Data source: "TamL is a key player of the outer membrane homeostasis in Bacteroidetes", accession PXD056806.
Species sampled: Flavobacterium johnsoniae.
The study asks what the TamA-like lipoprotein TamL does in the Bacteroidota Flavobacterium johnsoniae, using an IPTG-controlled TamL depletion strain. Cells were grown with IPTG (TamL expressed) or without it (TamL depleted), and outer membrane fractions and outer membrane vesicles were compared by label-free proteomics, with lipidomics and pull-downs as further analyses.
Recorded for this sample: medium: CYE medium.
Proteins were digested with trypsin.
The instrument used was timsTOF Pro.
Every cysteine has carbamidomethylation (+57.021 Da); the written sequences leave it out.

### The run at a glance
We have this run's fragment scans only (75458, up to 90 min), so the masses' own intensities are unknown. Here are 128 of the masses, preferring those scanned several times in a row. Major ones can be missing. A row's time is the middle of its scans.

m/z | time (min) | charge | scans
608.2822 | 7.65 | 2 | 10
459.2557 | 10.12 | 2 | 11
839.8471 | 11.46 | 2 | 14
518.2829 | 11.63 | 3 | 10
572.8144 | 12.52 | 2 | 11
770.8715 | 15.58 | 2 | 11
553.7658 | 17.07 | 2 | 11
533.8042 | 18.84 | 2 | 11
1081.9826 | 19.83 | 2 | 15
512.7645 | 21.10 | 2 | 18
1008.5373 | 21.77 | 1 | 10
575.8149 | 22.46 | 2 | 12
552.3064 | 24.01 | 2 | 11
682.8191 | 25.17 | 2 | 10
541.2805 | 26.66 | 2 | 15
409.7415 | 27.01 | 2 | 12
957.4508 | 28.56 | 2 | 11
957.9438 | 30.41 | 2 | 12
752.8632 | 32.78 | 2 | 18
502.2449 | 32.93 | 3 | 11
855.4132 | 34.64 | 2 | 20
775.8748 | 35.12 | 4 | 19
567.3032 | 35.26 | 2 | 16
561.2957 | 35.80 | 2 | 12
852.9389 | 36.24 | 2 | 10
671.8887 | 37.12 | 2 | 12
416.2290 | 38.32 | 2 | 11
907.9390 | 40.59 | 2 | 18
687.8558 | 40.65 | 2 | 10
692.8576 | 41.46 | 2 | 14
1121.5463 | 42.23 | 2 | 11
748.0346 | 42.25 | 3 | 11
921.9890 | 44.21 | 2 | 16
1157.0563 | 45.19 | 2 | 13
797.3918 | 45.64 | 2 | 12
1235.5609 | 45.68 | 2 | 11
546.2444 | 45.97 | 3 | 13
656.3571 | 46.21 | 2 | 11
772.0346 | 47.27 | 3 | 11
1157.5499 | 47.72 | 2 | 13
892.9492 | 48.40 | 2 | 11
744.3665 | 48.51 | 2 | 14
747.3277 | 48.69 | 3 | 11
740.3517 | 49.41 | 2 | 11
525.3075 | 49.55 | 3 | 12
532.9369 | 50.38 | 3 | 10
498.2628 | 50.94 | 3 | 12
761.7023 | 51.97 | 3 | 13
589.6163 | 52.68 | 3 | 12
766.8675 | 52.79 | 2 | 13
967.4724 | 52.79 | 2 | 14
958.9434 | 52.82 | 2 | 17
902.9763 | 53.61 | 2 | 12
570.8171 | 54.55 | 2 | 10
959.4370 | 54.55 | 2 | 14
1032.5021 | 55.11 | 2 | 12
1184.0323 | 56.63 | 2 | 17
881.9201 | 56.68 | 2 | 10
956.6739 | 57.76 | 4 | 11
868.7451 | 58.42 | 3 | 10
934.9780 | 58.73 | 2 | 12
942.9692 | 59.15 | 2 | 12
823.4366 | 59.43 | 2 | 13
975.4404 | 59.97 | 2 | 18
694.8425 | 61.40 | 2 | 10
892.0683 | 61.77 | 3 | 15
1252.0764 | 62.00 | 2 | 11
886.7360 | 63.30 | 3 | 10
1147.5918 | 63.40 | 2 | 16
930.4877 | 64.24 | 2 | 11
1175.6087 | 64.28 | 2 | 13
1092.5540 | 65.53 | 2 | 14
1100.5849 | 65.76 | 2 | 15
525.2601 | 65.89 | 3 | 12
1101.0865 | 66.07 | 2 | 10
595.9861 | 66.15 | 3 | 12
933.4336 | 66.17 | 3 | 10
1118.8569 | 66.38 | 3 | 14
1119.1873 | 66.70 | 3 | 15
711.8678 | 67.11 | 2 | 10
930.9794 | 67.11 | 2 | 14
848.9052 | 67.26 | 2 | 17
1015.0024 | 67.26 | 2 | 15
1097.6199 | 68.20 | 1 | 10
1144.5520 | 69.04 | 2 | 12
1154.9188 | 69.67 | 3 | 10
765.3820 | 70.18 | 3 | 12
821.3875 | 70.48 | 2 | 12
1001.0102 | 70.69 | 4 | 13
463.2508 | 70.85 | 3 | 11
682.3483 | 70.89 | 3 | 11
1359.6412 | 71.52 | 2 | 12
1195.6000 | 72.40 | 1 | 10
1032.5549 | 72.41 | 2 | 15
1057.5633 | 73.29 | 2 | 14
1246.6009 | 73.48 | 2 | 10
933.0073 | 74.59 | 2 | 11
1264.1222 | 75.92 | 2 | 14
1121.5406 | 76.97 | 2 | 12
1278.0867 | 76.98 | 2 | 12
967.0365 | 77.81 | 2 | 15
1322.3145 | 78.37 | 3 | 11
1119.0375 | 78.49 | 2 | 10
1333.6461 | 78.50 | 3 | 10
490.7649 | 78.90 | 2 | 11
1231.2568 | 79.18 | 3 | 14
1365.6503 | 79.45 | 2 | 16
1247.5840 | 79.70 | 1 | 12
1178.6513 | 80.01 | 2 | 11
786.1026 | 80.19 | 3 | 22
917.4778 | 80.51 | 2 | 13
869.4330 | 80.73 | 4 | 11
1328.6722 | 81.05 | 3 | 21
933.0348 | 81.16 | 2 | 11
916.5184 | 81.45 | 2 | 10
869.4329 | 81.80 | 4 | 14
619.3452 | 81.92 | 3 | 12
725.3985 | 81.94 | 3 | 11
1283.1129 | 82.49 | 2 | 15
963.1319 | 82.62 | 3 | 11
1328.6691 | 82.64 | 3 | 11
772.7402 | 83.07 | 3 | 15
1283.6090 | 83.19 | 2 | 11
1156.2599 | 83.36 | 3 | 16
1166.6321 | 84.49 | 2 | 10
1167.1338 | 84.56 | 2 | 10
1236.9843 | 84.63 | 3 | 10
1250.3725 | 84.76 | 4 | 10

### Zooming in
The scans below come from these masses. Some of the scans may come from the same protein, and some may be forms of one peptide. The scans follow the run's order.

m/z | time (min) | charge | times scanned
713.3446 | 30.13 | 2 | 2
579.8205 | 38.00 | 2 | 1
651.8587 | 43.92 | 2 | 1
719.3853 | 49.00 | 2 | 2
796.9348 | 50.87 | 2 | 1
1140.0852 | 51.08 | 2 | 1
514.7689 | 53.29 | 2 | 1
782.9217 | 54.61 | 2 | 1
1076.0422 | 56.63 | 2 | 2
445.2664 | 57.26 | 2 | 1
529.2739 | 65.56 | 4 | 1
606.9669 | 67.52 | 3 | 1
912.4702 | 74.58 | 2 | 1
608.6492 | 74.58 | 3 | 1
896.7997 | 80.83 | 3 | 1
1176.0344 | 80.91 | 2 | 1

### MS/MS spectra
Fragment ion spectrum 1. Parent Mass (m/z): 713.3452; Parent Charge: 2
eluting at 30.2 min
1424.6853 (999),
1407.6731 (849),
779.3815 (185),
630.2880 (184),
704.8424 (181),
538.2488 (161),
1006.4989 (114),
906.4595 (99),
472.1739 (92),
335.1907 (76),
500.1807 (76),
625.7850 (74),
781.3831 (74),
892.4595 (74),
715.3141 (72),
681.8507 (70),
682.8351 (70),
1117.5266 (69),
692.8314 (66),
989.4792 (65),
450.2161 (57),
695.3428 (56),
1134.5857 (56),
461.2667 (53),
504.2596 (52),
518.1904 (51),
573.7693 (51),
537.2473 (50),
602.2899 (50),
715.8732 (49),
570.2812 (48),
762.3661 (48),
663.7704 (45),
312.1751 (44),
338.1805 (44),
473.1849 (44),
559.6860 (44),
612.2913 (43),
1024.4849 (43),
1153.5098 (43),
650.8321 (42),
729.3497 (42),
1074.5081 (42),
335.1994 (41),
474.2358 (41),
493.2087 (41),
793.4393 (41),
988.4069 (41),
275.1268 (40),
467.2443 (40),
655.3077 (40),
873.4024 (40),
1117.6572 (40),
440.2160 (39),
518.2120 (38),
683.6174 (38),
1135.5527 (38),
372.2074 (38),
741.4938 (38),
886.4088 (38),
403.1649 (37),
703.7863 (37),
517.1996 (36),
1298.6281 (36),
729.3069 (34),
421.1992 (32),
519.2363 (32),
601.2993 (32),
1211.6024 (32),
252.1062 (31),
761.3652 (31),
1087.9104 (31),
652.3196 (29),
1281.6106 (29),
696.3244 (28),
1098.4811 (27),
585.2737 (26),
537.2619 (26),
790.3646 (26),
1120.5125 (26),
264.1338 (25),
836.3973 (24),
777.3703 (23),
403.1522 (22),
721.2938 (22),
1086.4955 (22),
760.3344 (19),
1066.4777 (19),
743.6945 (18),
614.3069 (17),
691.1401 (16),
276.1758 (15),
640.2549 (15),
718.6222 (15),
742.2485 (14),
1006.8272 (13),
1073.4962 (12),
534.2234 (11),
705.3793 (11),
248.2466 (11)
Annotation:
335.1907  y3
450.2161  y4
537.2473  y5
779.3815  y7
892.4595  y8
1006.4989  y9
534.2234  b4
519.2363  y5-H2O
761.3652  y7-H2O
989.4792  y9-NH3
1117.5266  y10-NH3
403.1649  b3-NH3
517.1996  b4-NH3
630.2880  b5-NH3
1073.4962  b9-H2O
264.1338  a2
Proposed peptide: QYQNIEISDSTK
Posterior probability: 99%

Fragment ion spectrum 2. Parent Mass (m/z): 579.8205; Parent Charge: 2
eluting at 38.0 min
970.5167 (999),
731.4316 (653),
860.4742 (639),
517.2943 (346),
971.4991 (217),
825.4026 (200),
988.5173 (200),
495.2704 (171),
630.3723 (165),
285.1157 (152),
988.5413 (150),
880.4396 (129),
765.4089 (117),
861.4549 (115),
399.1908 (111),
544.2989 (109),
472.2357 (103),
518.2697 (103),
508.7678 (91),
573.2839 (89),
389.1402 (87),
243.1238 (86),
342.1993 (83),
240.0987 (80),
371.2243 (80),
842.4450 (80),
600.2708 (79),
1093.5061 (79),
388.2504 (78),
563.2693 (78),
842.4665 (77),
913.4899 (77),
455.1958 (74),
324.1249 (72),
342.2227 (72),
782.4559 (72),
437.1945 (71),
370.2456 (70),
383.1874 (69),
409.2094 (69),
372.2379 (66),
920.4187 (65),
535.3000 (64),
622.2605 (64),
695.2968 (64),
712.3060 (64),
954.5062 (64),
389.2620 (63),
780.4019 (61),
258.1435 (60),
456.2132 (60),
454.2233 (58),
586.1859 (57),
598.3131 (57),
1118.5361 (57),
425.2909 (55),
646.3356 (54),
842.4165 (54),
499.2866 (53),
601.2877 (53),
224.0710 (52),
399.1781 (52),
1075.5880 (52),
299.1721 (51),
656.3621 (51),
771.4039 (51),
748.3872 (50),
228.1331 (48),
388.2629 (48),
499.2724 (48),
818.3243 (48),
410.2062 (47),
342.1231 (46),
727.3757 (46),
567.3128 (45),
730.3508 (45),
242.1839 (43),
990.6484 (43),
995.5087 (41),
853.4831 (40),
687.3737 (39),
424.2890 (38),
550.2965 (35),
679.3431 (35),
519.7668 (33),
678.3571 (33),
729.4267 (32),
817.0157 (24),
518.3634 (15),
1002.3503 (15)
Annotation:
388.2504  y3
517.2943  y4
630.3723  y5
731.4316  y6
860.4742  y7
988.5413  y8
544.2989  y9 2+
299.1721  b3
242.1839  y2-H2O
370.2456  y3-H2O
371.2243  y3-NH3
499.2866  y4-H2O
842.4665  y7-H2O
970.5167  y8-H2O
971.4991  y8-NH3
535.3000  y9-H2O 2+
410.2062  b4-H2O
995.5087  b9-NH3
228.1331  int VQ
472.2357  int QETI
Proposed peptide: AVQETIEQLK
Posterior probability: 99%

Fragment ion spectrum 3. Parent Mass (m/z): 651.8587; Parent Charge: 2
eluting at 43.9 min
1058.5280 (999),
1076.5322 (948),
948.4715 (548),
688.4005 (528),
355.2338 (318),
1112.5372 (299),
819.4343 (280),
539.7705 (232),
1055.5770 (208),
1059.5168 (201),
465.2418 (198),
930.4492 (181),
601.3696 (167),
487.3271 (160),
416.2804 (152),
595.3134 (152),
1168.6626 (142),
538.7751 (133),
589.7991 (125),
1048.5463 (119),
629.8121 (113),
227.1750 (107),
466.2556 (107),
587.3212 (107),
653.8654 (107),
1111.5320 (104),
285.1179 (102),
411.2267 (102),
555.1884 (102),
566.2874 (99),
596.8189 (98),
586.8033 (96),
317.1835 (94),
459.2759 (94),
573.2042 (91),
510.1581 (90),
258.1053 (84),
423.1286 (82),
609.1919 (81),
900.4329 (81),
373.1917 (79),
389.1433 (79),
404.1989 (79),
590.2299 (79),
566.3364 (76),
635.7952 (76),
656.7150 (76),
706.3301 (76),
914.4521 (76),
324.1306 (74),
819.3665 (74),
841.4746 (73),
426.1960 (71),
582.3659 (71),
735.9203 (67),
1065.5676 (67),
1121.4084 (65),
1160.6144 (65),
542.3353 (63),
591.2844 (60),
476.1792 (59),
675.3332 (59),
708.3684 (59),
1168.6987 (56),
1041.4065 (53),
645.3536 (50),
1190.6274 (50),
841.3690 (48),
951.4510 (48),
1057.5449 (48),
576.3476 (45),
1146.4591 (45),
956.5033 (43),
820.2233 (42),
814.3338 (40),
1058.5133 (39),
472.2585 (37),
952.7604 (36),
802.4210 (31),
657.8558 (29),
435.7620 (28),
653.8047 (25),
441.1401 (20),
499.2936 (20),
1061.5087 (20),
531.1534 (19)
Annotation:
416.2804  y4
487.3271  y5
601.3696  y6
688.4005  y7
819.4343  y8
948.4715  y9
1076.5322  y10
538.7751  y10 2+
595.3134  y11 2+
227.1750  b2
355.2338  b3
1057.5449  b10
802.4210  y8-NH3
1058.5280  y10-H2O
1059.5168  y10-NH3
586.8033  y11-NH3 2+
476.1792  int QEMS
Proposed peptide: IIQEMSNAGIVK
Posterior probability: 99%

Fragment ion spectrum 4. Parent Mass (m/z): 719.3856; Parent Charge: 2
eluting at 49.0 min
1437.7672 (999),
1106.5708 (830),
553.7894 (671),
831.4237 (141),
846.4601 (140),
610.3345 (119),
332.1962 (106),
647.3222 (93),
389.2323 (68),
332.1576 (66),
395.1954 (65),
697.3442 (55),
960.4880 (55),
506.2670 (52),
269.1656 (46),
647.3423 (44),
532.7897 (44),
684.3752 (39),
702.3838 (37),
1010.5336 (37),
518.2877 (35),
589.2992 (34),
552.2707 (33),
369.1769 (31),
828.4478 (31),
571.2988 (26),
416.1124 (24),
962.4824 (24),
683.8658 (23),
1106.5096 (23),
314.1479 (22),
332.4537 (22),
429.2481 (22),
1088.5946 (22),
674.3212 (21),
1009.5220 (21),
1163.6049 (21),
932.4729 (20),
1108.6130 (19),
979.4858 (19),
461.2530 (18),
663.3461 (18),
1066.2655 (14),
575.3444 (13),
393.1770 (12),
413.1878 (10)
Annotation:
389.2323  y3
518.2877  y4
647.3222  y5
846.4601  y7
1009.5220  y8
1106.5708  y9
553.7894  y9 2+
610.3345  y10 2+
683.8658  y11 2+
332.1962  b3
429.2481  b4
663.3461  b6
828.4478  y7-H2O
1437.7672  precursor
332.1576  int PYA
589.2992  int PYAKE
Proposed peptide: AFIPYAKEELEK
Posterior probability: 99%

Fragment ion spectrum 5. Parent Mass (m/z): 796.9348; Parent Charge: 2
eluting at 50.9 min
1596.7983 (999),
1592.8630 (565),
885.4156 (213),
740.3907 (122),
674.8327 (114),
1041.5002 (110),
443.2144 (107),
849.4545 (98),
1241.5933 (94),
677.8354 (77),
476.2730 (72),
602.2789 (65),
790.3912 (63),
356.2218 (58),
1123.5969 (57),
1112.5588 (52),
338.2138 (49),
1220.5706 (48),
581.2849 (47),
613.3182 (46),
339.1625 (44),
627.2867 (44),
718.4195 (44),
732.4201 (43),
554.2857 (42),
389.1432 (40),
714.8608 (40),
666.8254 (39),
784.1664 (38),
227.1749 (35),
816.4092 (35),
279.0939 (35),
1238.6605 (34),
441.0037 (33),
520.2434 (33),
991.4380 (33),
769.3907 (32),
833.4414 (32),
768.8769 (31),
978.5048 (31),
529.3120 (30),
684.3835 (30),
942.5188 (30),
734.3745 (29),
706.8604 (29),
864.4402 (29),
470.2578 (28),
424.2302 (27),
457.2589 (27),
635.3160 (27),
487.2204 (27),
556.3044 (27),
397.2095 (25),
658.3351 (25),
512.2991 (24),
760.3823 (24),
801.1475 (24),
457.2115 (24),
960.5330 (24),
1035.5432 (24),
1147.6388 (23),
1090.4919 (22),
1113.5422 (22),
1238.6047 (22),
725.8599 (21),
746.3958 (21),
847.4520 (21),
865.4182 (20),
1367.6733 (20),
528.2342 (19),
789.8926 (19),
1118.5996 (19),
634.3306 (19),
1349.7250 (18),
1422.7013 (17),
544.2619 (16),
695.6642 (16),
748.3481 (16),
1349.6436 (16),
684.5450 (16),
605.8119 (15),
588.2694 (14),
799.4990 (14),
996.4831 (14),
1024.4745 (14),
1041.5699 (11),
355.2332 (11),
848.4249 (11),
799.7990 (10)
Annotation:
476.2730  y4
732.4201  y6
847.4520  y7
424.2302  y7 2+
960.5330  y8
1123.5969  y9
1238.6047  y10
740.3907  y12 2+
227.1749  b2
355.2332  b3
470.2578  b4
746.3958  b6
942.5188  y8-H2O
1349.6436  y11-NH3
674.8327  y11-H2O 2+
338.2138  b3-NH3
658.3351  b11-H2O 2+
714.8608  b12-H2O 2+
Proposed peptide: LIQDYLDQKSELK
Posterior probability: 99%

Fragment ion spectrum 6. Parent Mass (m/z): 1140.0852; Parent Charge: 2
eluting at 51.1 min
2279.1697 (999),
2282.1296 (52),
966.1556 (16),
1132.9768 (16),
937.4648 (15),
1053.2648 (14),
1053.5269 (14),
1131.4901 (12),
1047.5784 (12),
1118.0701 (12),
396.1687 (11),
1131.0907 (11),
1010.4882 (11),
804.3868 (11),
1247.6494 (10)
Annotation:
1053.5269  y10
1010.4882  b18 2+
1131.0907  precursor-H2O 2+
2279.1697  precursor
Proposed peptide: KLHEQNVTLYSTGGTQDFIK
Posterior probability: 60%

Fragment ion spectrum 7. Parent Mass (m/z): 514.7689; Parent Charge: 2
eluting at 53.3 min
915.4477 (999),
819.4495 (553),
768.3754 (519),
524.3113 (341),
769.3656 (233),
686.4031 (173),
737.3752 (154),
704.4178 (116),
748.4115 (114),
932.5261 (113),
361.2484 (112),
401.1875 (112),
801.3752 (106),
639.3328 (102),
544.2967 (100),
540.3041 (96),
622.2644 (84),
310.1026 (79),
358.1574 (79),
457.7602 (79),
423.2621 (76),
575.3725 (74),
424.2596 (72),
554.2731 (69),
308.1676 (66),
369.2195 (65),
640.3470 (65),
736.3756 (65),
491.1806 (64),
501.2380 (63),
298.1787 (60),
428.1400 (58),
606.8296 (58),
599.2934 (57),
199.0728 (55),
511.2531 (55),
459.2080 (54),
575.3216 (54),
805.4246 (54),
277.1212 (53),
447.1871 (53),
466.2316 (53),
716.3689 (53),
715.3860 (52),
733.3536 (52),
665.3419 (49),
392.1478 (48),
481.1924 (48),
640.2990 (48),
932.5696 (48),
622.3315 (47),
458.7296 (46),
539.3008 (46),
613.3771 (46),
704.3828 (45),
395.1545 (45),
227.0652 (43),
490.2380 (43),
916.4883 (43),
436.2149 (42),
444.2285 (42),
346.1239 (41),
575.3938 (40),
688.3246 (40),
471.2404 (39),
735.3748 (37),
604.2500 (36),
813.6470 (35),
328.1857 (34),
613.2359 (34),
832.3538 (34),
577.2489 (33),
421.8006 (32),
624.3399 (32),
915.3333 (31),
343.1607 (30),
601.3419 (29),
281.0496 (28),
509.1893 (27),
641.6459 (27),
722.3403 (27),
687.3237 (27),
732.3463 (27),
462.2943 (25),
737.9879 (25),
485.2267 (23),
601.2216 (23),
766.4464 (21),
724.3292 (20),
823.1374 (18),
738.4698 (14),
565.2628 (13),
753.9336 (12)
Annotation:
423.2621  y3
524.3113  y4
639.3328  y5
768.3754  y6
915.4477  y7
346.1239  int EDT
392.1478  int FED
509.1893  int EDTY
Proposed peptide: LFEDTYLK
Posterior probability: 95%

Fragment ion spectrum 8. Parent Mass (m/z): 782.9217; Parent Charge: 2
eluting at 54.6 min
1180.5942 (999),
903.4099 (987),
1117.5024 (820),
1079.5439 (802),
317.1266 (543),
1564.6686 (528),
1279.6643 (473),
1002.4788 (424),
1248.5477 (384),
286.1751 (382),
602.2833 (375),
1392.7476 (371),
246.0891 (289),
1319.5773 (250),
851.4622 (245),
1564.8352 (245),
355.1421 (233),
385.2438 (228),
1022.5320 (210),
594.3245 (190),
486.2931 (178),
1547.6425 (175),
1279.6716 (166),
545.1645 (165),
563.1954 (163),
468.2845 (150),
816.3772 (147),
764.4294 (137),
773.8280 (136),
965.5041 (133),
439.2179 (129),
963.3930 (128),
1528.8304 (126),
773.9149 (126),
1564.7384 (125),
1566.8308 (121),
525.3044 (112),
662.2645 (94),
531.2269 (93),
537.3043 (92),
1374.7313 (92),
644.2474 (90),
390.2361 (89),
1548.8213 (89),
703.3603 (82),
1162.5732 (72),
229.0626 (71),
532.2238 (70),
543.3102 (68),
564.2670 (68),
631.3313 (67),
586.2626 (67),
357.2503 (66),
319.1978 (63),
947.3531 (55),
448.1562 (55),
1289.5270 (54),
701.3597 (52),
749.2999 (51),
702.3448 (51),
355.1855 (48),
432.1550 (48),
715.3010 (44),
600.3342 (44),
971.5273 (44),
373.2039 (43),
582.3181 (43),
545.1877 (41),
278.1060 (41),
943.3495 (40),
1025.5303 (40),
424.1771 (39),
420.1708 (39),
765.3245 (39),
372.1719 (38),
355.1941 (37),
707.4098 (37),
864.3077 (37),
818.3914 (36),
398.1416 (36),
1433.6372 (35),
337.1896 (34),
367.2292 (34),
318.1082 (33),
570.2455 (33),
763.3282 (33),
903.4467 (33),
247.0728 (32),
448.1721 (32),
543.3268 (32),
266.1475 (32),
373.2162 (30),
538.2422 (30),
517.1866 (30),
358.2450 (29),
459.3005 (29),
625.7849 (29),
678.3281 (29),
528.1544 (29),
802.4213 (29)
Annotation:
319.1978  y3
390.2361  y4
537.3043  y5
594.3245  y6
707.4098  y7
764.4294  y8
851.4622  y9
965.5041  y10
1022.5320  y11
1079.5439  y12
1180.5942  y13
1279.6643  y14
1392.7476  y15
286.1751  b3
385.2438  b4
486.2931  b5
543.3102  b6
600.3342  b7
373.2039  y4-NH3
1162.5732  y13-H2O
631.3313  y14-H2O 2+
1374.7313  y15-H2O
367.2292  b4-H2O
468.2845  b5-H2O
525.3044  b6-H2O
582.3181  b7-H2O
357.2503  a4
773.9149  precursor-H2O 2+
1564.8352  precursor
Proposed peptide: TAIVTGGNSGLGFATAK
Posterior probability: 99%
Looks chimeric with: MNAMDVSDVYYEK, 2+, precursor 782.84. Ions: b2 246.0891, b3 317.1266, y3 439.2179, b5 563.1954, y4 602.2833, b6 662.2645, b7 749.2999, y6 816.3772, y7 903.4099, b9 963.3930, y8 1002.4788, y9 1117.5024, y10 1248.5477, y11 1319.5773

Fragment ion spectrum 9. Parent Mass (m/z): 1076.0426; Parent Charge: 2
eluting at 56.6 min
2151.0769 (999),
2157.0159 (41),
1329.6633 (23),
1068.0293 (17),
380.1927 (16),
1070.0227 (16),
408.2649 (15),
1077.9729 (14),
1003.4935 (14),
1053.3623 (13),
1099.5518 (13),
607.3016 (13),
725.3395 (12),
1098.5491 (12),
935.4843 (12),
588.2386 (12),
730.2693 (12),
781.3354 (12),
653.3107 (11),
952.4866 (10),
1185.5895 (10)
Annotation:
1329.6633  y12
380.1927  b3
935.4843  b8
1098.5491  b9
1185.5895  b10
2151.0769  precursor
1099.5518  b9 13C
Proposed peptide: LHEQNVTLYSTGGTQDFIK
Posterior probability: 90%

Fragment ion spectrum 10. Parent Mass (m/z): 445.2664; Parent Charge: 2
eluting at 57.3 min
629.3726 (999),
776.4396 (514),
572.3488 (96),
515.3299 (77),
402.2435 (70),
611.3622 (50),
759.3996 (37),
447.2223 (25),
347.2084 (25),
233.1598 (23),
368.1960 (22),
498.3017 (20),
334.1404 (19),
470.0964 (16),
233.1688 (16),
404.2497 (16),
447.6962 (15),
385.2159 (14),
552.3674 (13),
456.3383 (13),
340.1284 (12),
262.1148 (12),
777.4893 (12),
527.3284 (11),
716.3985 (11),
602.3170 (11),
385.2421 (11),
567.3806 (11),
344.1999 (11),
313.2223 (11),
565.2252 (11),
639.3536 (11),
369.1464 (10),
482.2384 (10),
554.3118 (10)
Annotation:
402.2435  y3
515.3299  y4
572.3488  y5
629.3726  y6
776.4396  y7
385.2159  y3-NH3
498.3017  y4-NH3
Proposed peptide: IFGGILNR
Posterior probability: 99%

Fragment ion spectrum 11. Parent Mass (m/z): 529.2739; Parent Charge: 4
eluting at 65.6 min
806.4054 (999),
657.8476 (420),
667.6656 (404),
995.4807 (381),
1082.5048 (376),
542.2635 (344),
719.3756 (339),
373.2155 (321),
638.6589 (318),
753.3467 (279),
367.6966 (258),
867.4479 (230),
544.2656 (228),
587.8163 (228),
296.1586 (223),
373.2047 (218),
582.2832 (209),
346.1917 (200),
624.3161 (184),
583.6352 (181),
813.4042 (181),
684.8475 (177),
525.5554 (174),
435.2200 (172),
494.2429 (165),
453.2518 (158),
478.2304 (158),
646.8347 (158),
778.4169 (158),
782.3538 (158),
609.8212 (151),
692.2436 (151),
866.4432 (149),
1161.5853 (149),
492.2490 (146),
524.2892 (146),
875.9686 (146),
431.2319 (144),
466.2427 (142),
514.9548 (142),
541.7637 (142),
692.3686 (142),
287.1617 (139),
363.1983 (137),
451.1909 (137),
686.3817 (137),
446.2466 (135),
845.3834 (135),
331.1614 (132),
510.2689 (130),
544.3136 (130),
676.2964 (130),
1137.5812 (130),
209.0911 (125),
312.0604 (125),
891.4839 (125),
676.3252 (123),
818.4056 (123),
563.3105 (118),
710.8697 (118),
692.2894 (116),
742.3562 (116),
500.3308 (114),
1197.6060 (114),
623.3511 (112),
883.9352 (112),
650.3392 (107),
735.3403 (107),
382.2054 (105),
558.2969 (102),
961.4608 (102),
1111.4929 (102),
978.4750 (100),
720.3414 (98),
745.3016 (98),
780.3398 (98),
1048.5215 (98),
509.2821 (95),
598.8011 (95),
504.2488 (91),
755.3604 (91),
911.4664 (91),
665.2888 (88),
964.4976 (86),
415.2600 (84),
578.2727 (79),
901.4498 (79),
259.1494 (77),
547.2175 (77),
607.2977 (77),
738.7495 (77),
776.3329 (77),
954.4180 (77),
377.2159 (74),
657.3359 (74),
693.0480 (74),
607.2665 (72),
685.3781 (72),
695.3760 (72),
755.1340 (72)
Annotation:
373.2047  y3
510.2689  y4
624.3161  y5
753.3467  y6
866.4432  y7
995.4807  y8
1082.5048  y9
541.7637  y9 2+
883.9352  y15 2+
638.6589  y16 3+
667.6656  y17 3+
435.2200  b4
563.3105  b5
806.4054  b7
492.2490  y4-H2O
735.3403  y6-H2O
331.1614  b6-NH3 2+
911.4664  b16-NH3 2+
478.2304  int FSKD
Proposed peptide: ISFSKDQILSELENHPEK
Posterior probability: 99%

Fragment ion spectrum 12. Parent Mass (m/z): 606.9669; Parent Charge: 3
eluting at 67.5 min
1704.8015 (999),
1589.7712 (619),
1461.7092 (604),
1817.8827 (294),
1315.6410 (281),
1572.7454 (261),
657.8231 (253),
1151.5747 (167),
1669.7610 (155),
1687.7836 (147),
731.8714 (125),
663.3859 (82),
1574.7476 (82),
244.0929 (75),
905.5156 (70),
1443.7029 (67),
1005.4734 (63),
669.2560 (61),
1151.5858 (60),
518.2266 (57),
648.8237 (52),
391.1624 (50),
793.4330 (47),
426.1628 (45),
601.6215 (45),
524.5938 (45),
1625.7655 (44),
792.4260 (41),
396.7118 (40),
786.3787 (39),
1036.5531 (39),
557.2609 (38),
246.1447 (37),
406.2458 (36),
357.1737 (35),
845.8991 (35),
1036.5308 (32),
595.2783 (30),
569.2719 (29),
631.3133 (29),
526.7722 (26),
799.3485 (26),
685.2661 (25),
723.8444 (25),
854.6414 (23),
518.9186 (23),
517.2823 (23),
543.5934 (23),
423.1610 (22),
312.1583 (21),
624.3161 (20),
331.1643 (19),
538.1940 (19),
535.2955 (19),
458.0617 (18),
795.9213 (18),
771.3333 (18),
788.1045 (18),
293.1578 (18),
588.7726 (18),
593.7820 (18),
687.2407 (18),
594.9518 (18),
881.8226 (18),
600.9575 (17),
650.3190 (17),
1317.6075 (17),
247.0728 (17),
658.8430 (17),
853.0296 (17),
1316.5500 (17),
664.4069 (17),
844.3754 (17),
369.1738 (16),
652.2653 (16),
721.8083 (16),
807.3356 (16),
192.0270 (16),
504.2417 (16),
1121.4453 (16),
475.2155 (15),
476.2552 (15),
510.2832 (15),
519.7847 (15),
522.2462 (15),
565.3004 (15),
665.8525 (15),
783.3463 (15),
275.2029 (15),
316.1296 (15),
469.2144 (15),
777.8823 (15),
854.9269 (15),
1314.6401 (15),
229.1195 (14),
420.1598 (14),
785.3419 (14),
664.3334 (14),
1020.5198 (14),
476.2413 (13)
Annotation:
275.2029  y2
406.2458  y3
535.2955  y4
663.3859  y5
792.4260  y6
396.7118  y6 2+
905.5156  y7
1036.5531  y8
1151.5747  y9
1314.6401  y10
657.8231  y10 2+
1461.7092  y11
1589.7712  y12
1704.8015  y13
229.1195  b2
357.1737  b3
504.2417  b4
517.2823  y4-H2O
648.8237  y10-H2O 2+
1443.7029  y11-H2O
1572.7454  y12-NH3
786.3787  y12-H2O 2+
1687.7836  y13-NH3
844.3754  y13-NH3 2+
600.9575  precursor-NH3 3+
1817.8827  precursor
244.0929  int DQ
247.0728  int DM
391.1624  int DQF
426.1628  int FYD
518.2266  int EKEM
793.4330  y6 13C
1315.6410  y10 13C
Proposed peptide: IDQFYDMIEKEMKK as its M+1 isotope
Posterior probability: 90%

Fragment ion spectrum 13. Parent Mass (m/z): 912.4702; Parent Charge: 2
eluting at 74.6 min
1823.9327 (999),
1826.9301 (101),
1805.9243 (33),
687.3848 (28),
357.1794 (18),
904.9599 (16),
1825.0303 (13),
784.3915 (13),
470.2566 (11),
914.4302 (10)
Annotation:
687.3848  y5
357.1794  b3
470.2566  b4
784.3915  y6-H2O
914.4302  y7-NH3
1823.9327  precursor
Proposed peptide: EINLFYIEDNLRER
Posterior probability: 60%

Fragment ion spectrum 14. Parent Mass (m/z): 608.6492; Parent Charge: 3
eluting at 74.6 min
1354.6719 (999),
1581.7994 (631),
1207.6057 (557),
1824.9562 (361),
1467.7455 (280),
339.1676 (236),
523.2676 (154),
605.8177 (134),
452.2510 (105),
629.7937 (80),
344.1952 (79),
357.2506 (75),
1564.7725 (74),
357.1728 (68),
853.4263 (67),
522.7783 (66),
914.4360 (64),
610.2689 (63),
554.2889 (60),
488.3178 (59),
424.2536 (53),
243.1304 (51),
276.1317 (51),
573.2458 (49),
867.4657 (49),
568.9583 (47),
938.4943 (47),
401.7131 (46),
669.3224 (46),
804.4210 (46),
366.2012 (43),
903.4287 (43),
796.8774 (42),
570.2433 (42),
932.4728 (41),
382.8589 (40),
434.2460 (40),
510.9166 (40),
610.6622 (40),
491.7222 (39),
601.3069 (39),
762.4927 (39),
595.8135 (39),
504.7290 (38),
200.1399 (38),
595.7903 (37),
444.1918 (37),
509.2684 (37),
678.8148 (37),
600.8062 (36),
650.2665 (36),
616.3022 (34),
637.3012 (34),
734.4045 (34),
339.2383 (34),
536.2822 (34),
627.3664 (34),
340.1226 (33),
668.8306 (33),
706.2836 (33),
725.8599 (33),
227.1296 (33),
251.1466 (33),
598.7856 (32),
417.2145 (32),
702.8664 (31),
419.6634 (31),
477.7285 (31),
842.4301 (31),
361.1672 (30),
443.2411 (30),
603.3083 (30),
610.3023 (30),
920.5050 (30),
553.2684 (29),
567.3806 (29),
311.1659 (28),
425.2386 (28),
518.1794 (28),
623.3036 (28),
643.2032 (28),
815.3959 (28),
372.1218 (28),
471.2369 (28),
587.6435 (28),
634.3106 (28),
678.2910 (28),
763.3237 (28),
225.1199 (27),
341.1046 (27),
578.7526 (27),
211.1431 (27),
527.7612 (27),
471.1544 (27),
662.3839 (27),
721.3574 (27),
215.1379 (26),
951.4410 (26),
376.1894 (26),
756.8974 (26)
Annotation:
344.1952  y5 2+
401.7131  y6 2+
522.7783  y8 2+
1207.6057  y9
1354.6719  y10
1467.7455  y11
1581.7994  y12
243.1304  b2
357.1728  b3
443.2411  y3-NH3
914.4360  y7-NH3
595.7903  y9-NH3 2+
668.8306  y10-H2O 2+
669.3224  y10-NH3 2+
725.8599  y11-NH3 2+
1564.7725  y12-NH3
225.1199  b2-H2O
339.1676  b3-H2O
452.2510  b4-H2O
215.1379  a2
553.2684  int FYIE
Proposed peptide: EINLFYIEDNLRER
Posterior probability: 99%

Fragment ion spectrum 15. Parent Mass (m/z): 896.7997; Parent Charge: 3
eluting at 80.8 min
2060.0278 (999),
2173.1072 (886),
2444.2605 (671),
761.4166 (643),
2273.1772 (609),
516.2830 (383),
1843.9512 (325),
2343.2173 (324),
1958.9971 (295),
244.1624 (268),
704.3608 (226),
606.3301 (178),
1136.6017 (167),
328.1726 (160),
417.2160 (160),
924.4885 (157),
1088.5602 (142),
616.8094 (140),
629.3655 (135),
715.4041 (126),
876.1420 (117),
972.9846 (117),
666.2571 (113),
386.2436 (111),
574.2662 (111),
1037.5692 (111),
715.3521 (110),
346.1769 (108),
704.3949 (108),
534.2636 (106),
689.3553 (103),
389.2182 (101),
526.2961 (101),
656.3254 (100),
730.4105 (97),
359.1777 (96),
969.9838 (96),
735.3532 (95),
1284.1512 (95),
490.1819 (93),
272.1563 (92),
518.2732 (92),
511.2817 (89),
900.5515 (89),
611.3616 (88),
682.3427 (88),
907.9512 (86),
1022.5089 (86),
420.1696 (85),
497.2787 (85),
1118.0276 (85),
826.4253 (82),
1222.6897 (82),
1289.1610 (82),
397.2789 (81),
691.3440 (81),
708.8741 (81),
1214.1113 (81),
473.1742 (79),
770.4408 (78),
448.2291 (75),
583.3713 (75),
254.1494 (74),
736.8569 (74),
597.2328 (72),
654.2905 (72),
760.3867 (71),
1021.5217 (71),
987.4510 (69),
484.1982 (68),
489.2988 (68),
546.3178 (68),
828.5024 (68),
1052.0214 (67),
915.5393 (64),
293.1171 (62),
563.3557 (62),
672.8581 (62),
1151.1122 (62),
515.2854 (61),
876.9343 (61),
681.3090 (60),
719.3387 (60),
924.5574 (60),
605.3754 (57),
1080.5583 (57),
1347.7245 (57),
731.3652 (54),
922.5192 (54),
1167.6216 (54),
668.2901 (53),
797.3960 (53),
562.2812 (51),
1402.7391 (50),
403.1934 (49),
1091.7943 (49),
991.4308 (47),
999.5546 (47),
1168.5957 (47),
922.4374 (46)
Annotation:
244.1624  y2
704.3949  y6
761.4166  y7
924.4885  y8
1037.5692  y9
1843.9512  y16
1958.9971  y17
2060.0278  y18
2173.1072  y19
1136.6017  y20 2+
2343.2173  y21
2444.2605  y22
346.1769  b3
417.2160  b4
516.2830  b5
629.3655  b6
730.4105  b7
826.4253  b15 2+
656.3254  y11-H2O 2+
1021.5217  y18-H2O 2+
328.1726  b3-H2O
611.3616  b6-H2O
1214.1113  b22-H2O 2+
Proposed peptide: LMTAVITDDASKIYELYGVDFVPK
Posterior probability: 99%

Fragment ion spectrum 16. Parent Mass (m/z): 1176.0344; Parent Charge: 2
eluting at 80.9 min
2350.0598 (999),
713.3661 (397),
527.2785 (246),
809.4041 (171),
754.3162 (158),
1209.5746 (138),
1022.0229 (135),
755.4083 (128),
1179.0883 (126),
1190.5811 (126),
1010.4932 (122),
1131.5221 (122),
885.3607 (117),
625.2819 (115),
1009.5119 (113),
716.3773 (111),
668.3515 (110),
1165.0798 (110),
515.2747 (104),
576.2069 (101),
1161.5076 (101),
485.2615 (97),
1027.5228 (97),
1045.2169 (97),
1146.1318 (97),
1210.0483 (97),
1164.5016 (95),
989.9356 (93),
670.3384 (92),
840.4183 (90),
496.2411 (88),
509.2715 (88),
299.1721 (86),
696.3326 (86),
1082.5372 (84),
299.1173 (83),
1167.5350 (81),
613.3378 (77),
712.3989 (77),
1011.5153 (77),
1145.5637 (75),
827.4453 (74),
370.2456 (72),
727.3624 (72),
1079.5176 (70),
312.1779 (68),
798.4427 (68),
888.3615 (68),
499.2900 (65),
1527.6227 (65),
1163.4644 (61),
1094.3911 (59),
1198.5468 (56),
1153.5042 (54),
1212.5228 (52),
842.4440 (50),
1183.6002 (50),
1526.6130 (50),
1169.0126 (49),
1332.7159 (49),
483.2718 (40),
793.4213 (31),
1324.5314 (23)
Annotation:
496.2411  y4
625.2819  y5
754.3162  y6
885.3607  y7
1324.5314  y10
299.1721  b3
527.2785  b5
713.3661  b6
1027.5228  b9
1190.5811  b10
1131.5221  y18-H2O 2+
509.2715  b5-H2O
696.3326  b6-NH3
809.4041  b7-NH3
1009.5119  b9-H2O
1010.4932  b9-NH3
499.2900  a5
1167.5350  precursor-NH3 2+
Proposed peptide: ALNVEWISNYFEMEEADYK
Posterior probability: 99%

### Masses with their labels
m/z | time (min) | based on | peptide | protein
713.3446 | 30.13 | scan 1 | QYQNIEISDSTK | bshC
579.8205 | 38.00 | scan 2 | AVQETIEQLK | bshC
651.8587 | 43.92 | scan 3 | IIQEMSNAGIVK | Transcriptional regulator, MarR family with acetyltransferase activity (A0A1M5QMD6)
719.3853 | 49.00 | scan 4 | AFIPYAKEELEK | bshC
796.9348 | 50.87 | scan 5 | LIQDYLDQKSELK | bshC
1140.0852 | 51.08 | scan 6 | KLHEQNVTLYSTGGTQDFIK (uncertain) | purH, if the peptide is right
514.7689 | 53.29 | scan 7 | LFEDTYLK | bshC
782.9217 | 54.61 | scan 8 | TAIVTGGNSGLGFATAK | Short-chain dehydrogenase/reductase SDR (A5FIE3)
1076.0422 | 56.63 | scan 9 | LHEQNVTLYSTGGTQDFIK | purH
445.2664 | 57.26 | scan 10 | IFGGILNR | purH
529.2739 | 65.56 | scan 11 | ISFSKDQILSELENHPEK | bshC
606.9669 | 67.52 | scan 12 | IDQFYDMIEKEMKK as its M+1 isotope | Chemotaxis protein MotB (A0A1M5SNU0)
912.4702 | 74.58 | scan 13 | EINLFYIEDNLRER (uncertain) | bshC, if the peptide is right
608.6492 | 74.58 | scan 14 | EINLFYIEDNLRER | bshC
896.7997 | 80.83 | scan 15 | LMTAVITDDASKIYELYGVDFVPK | Transcriptional regulator, MarR family with acetyltransferase activity (A0A1M5QMD6)
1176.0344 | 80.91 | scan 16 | ALNVEWISNYFEMEEADYK | Transcriptional regulator, MarR family with acetyltransferase activity (A0A1M5QMD6)

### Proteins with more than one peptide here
- Scans 1, 2, 4, 5, 7, 11 and 14: 7 peptides of Putative cysteine ligase BshC (bshC, A5F9Z4). These scans cover residues 17-29, 67-78, 197-204, 238-249, 255-264, 274-287 and 302-319 of its 529 residues. Scan 13 may belong here too.
- Scans 3, 15 and 16: 3 peptides of Transcriptional regulator, MarR family with acetyltransferase activity (SAMN05444388_10775, A0A1M5QMD6). These scans cover residues 18-41, 74-85 and 179-197 of its 294 residues.
- Scans 9 and 10: 2 peptides of Bifunctional purine biosynthesis protein PurH (purH, A0A1M5GMY3). These scans cover residues 36-54 and 84-91 of its 517 residues. Scan 6 may belong here too.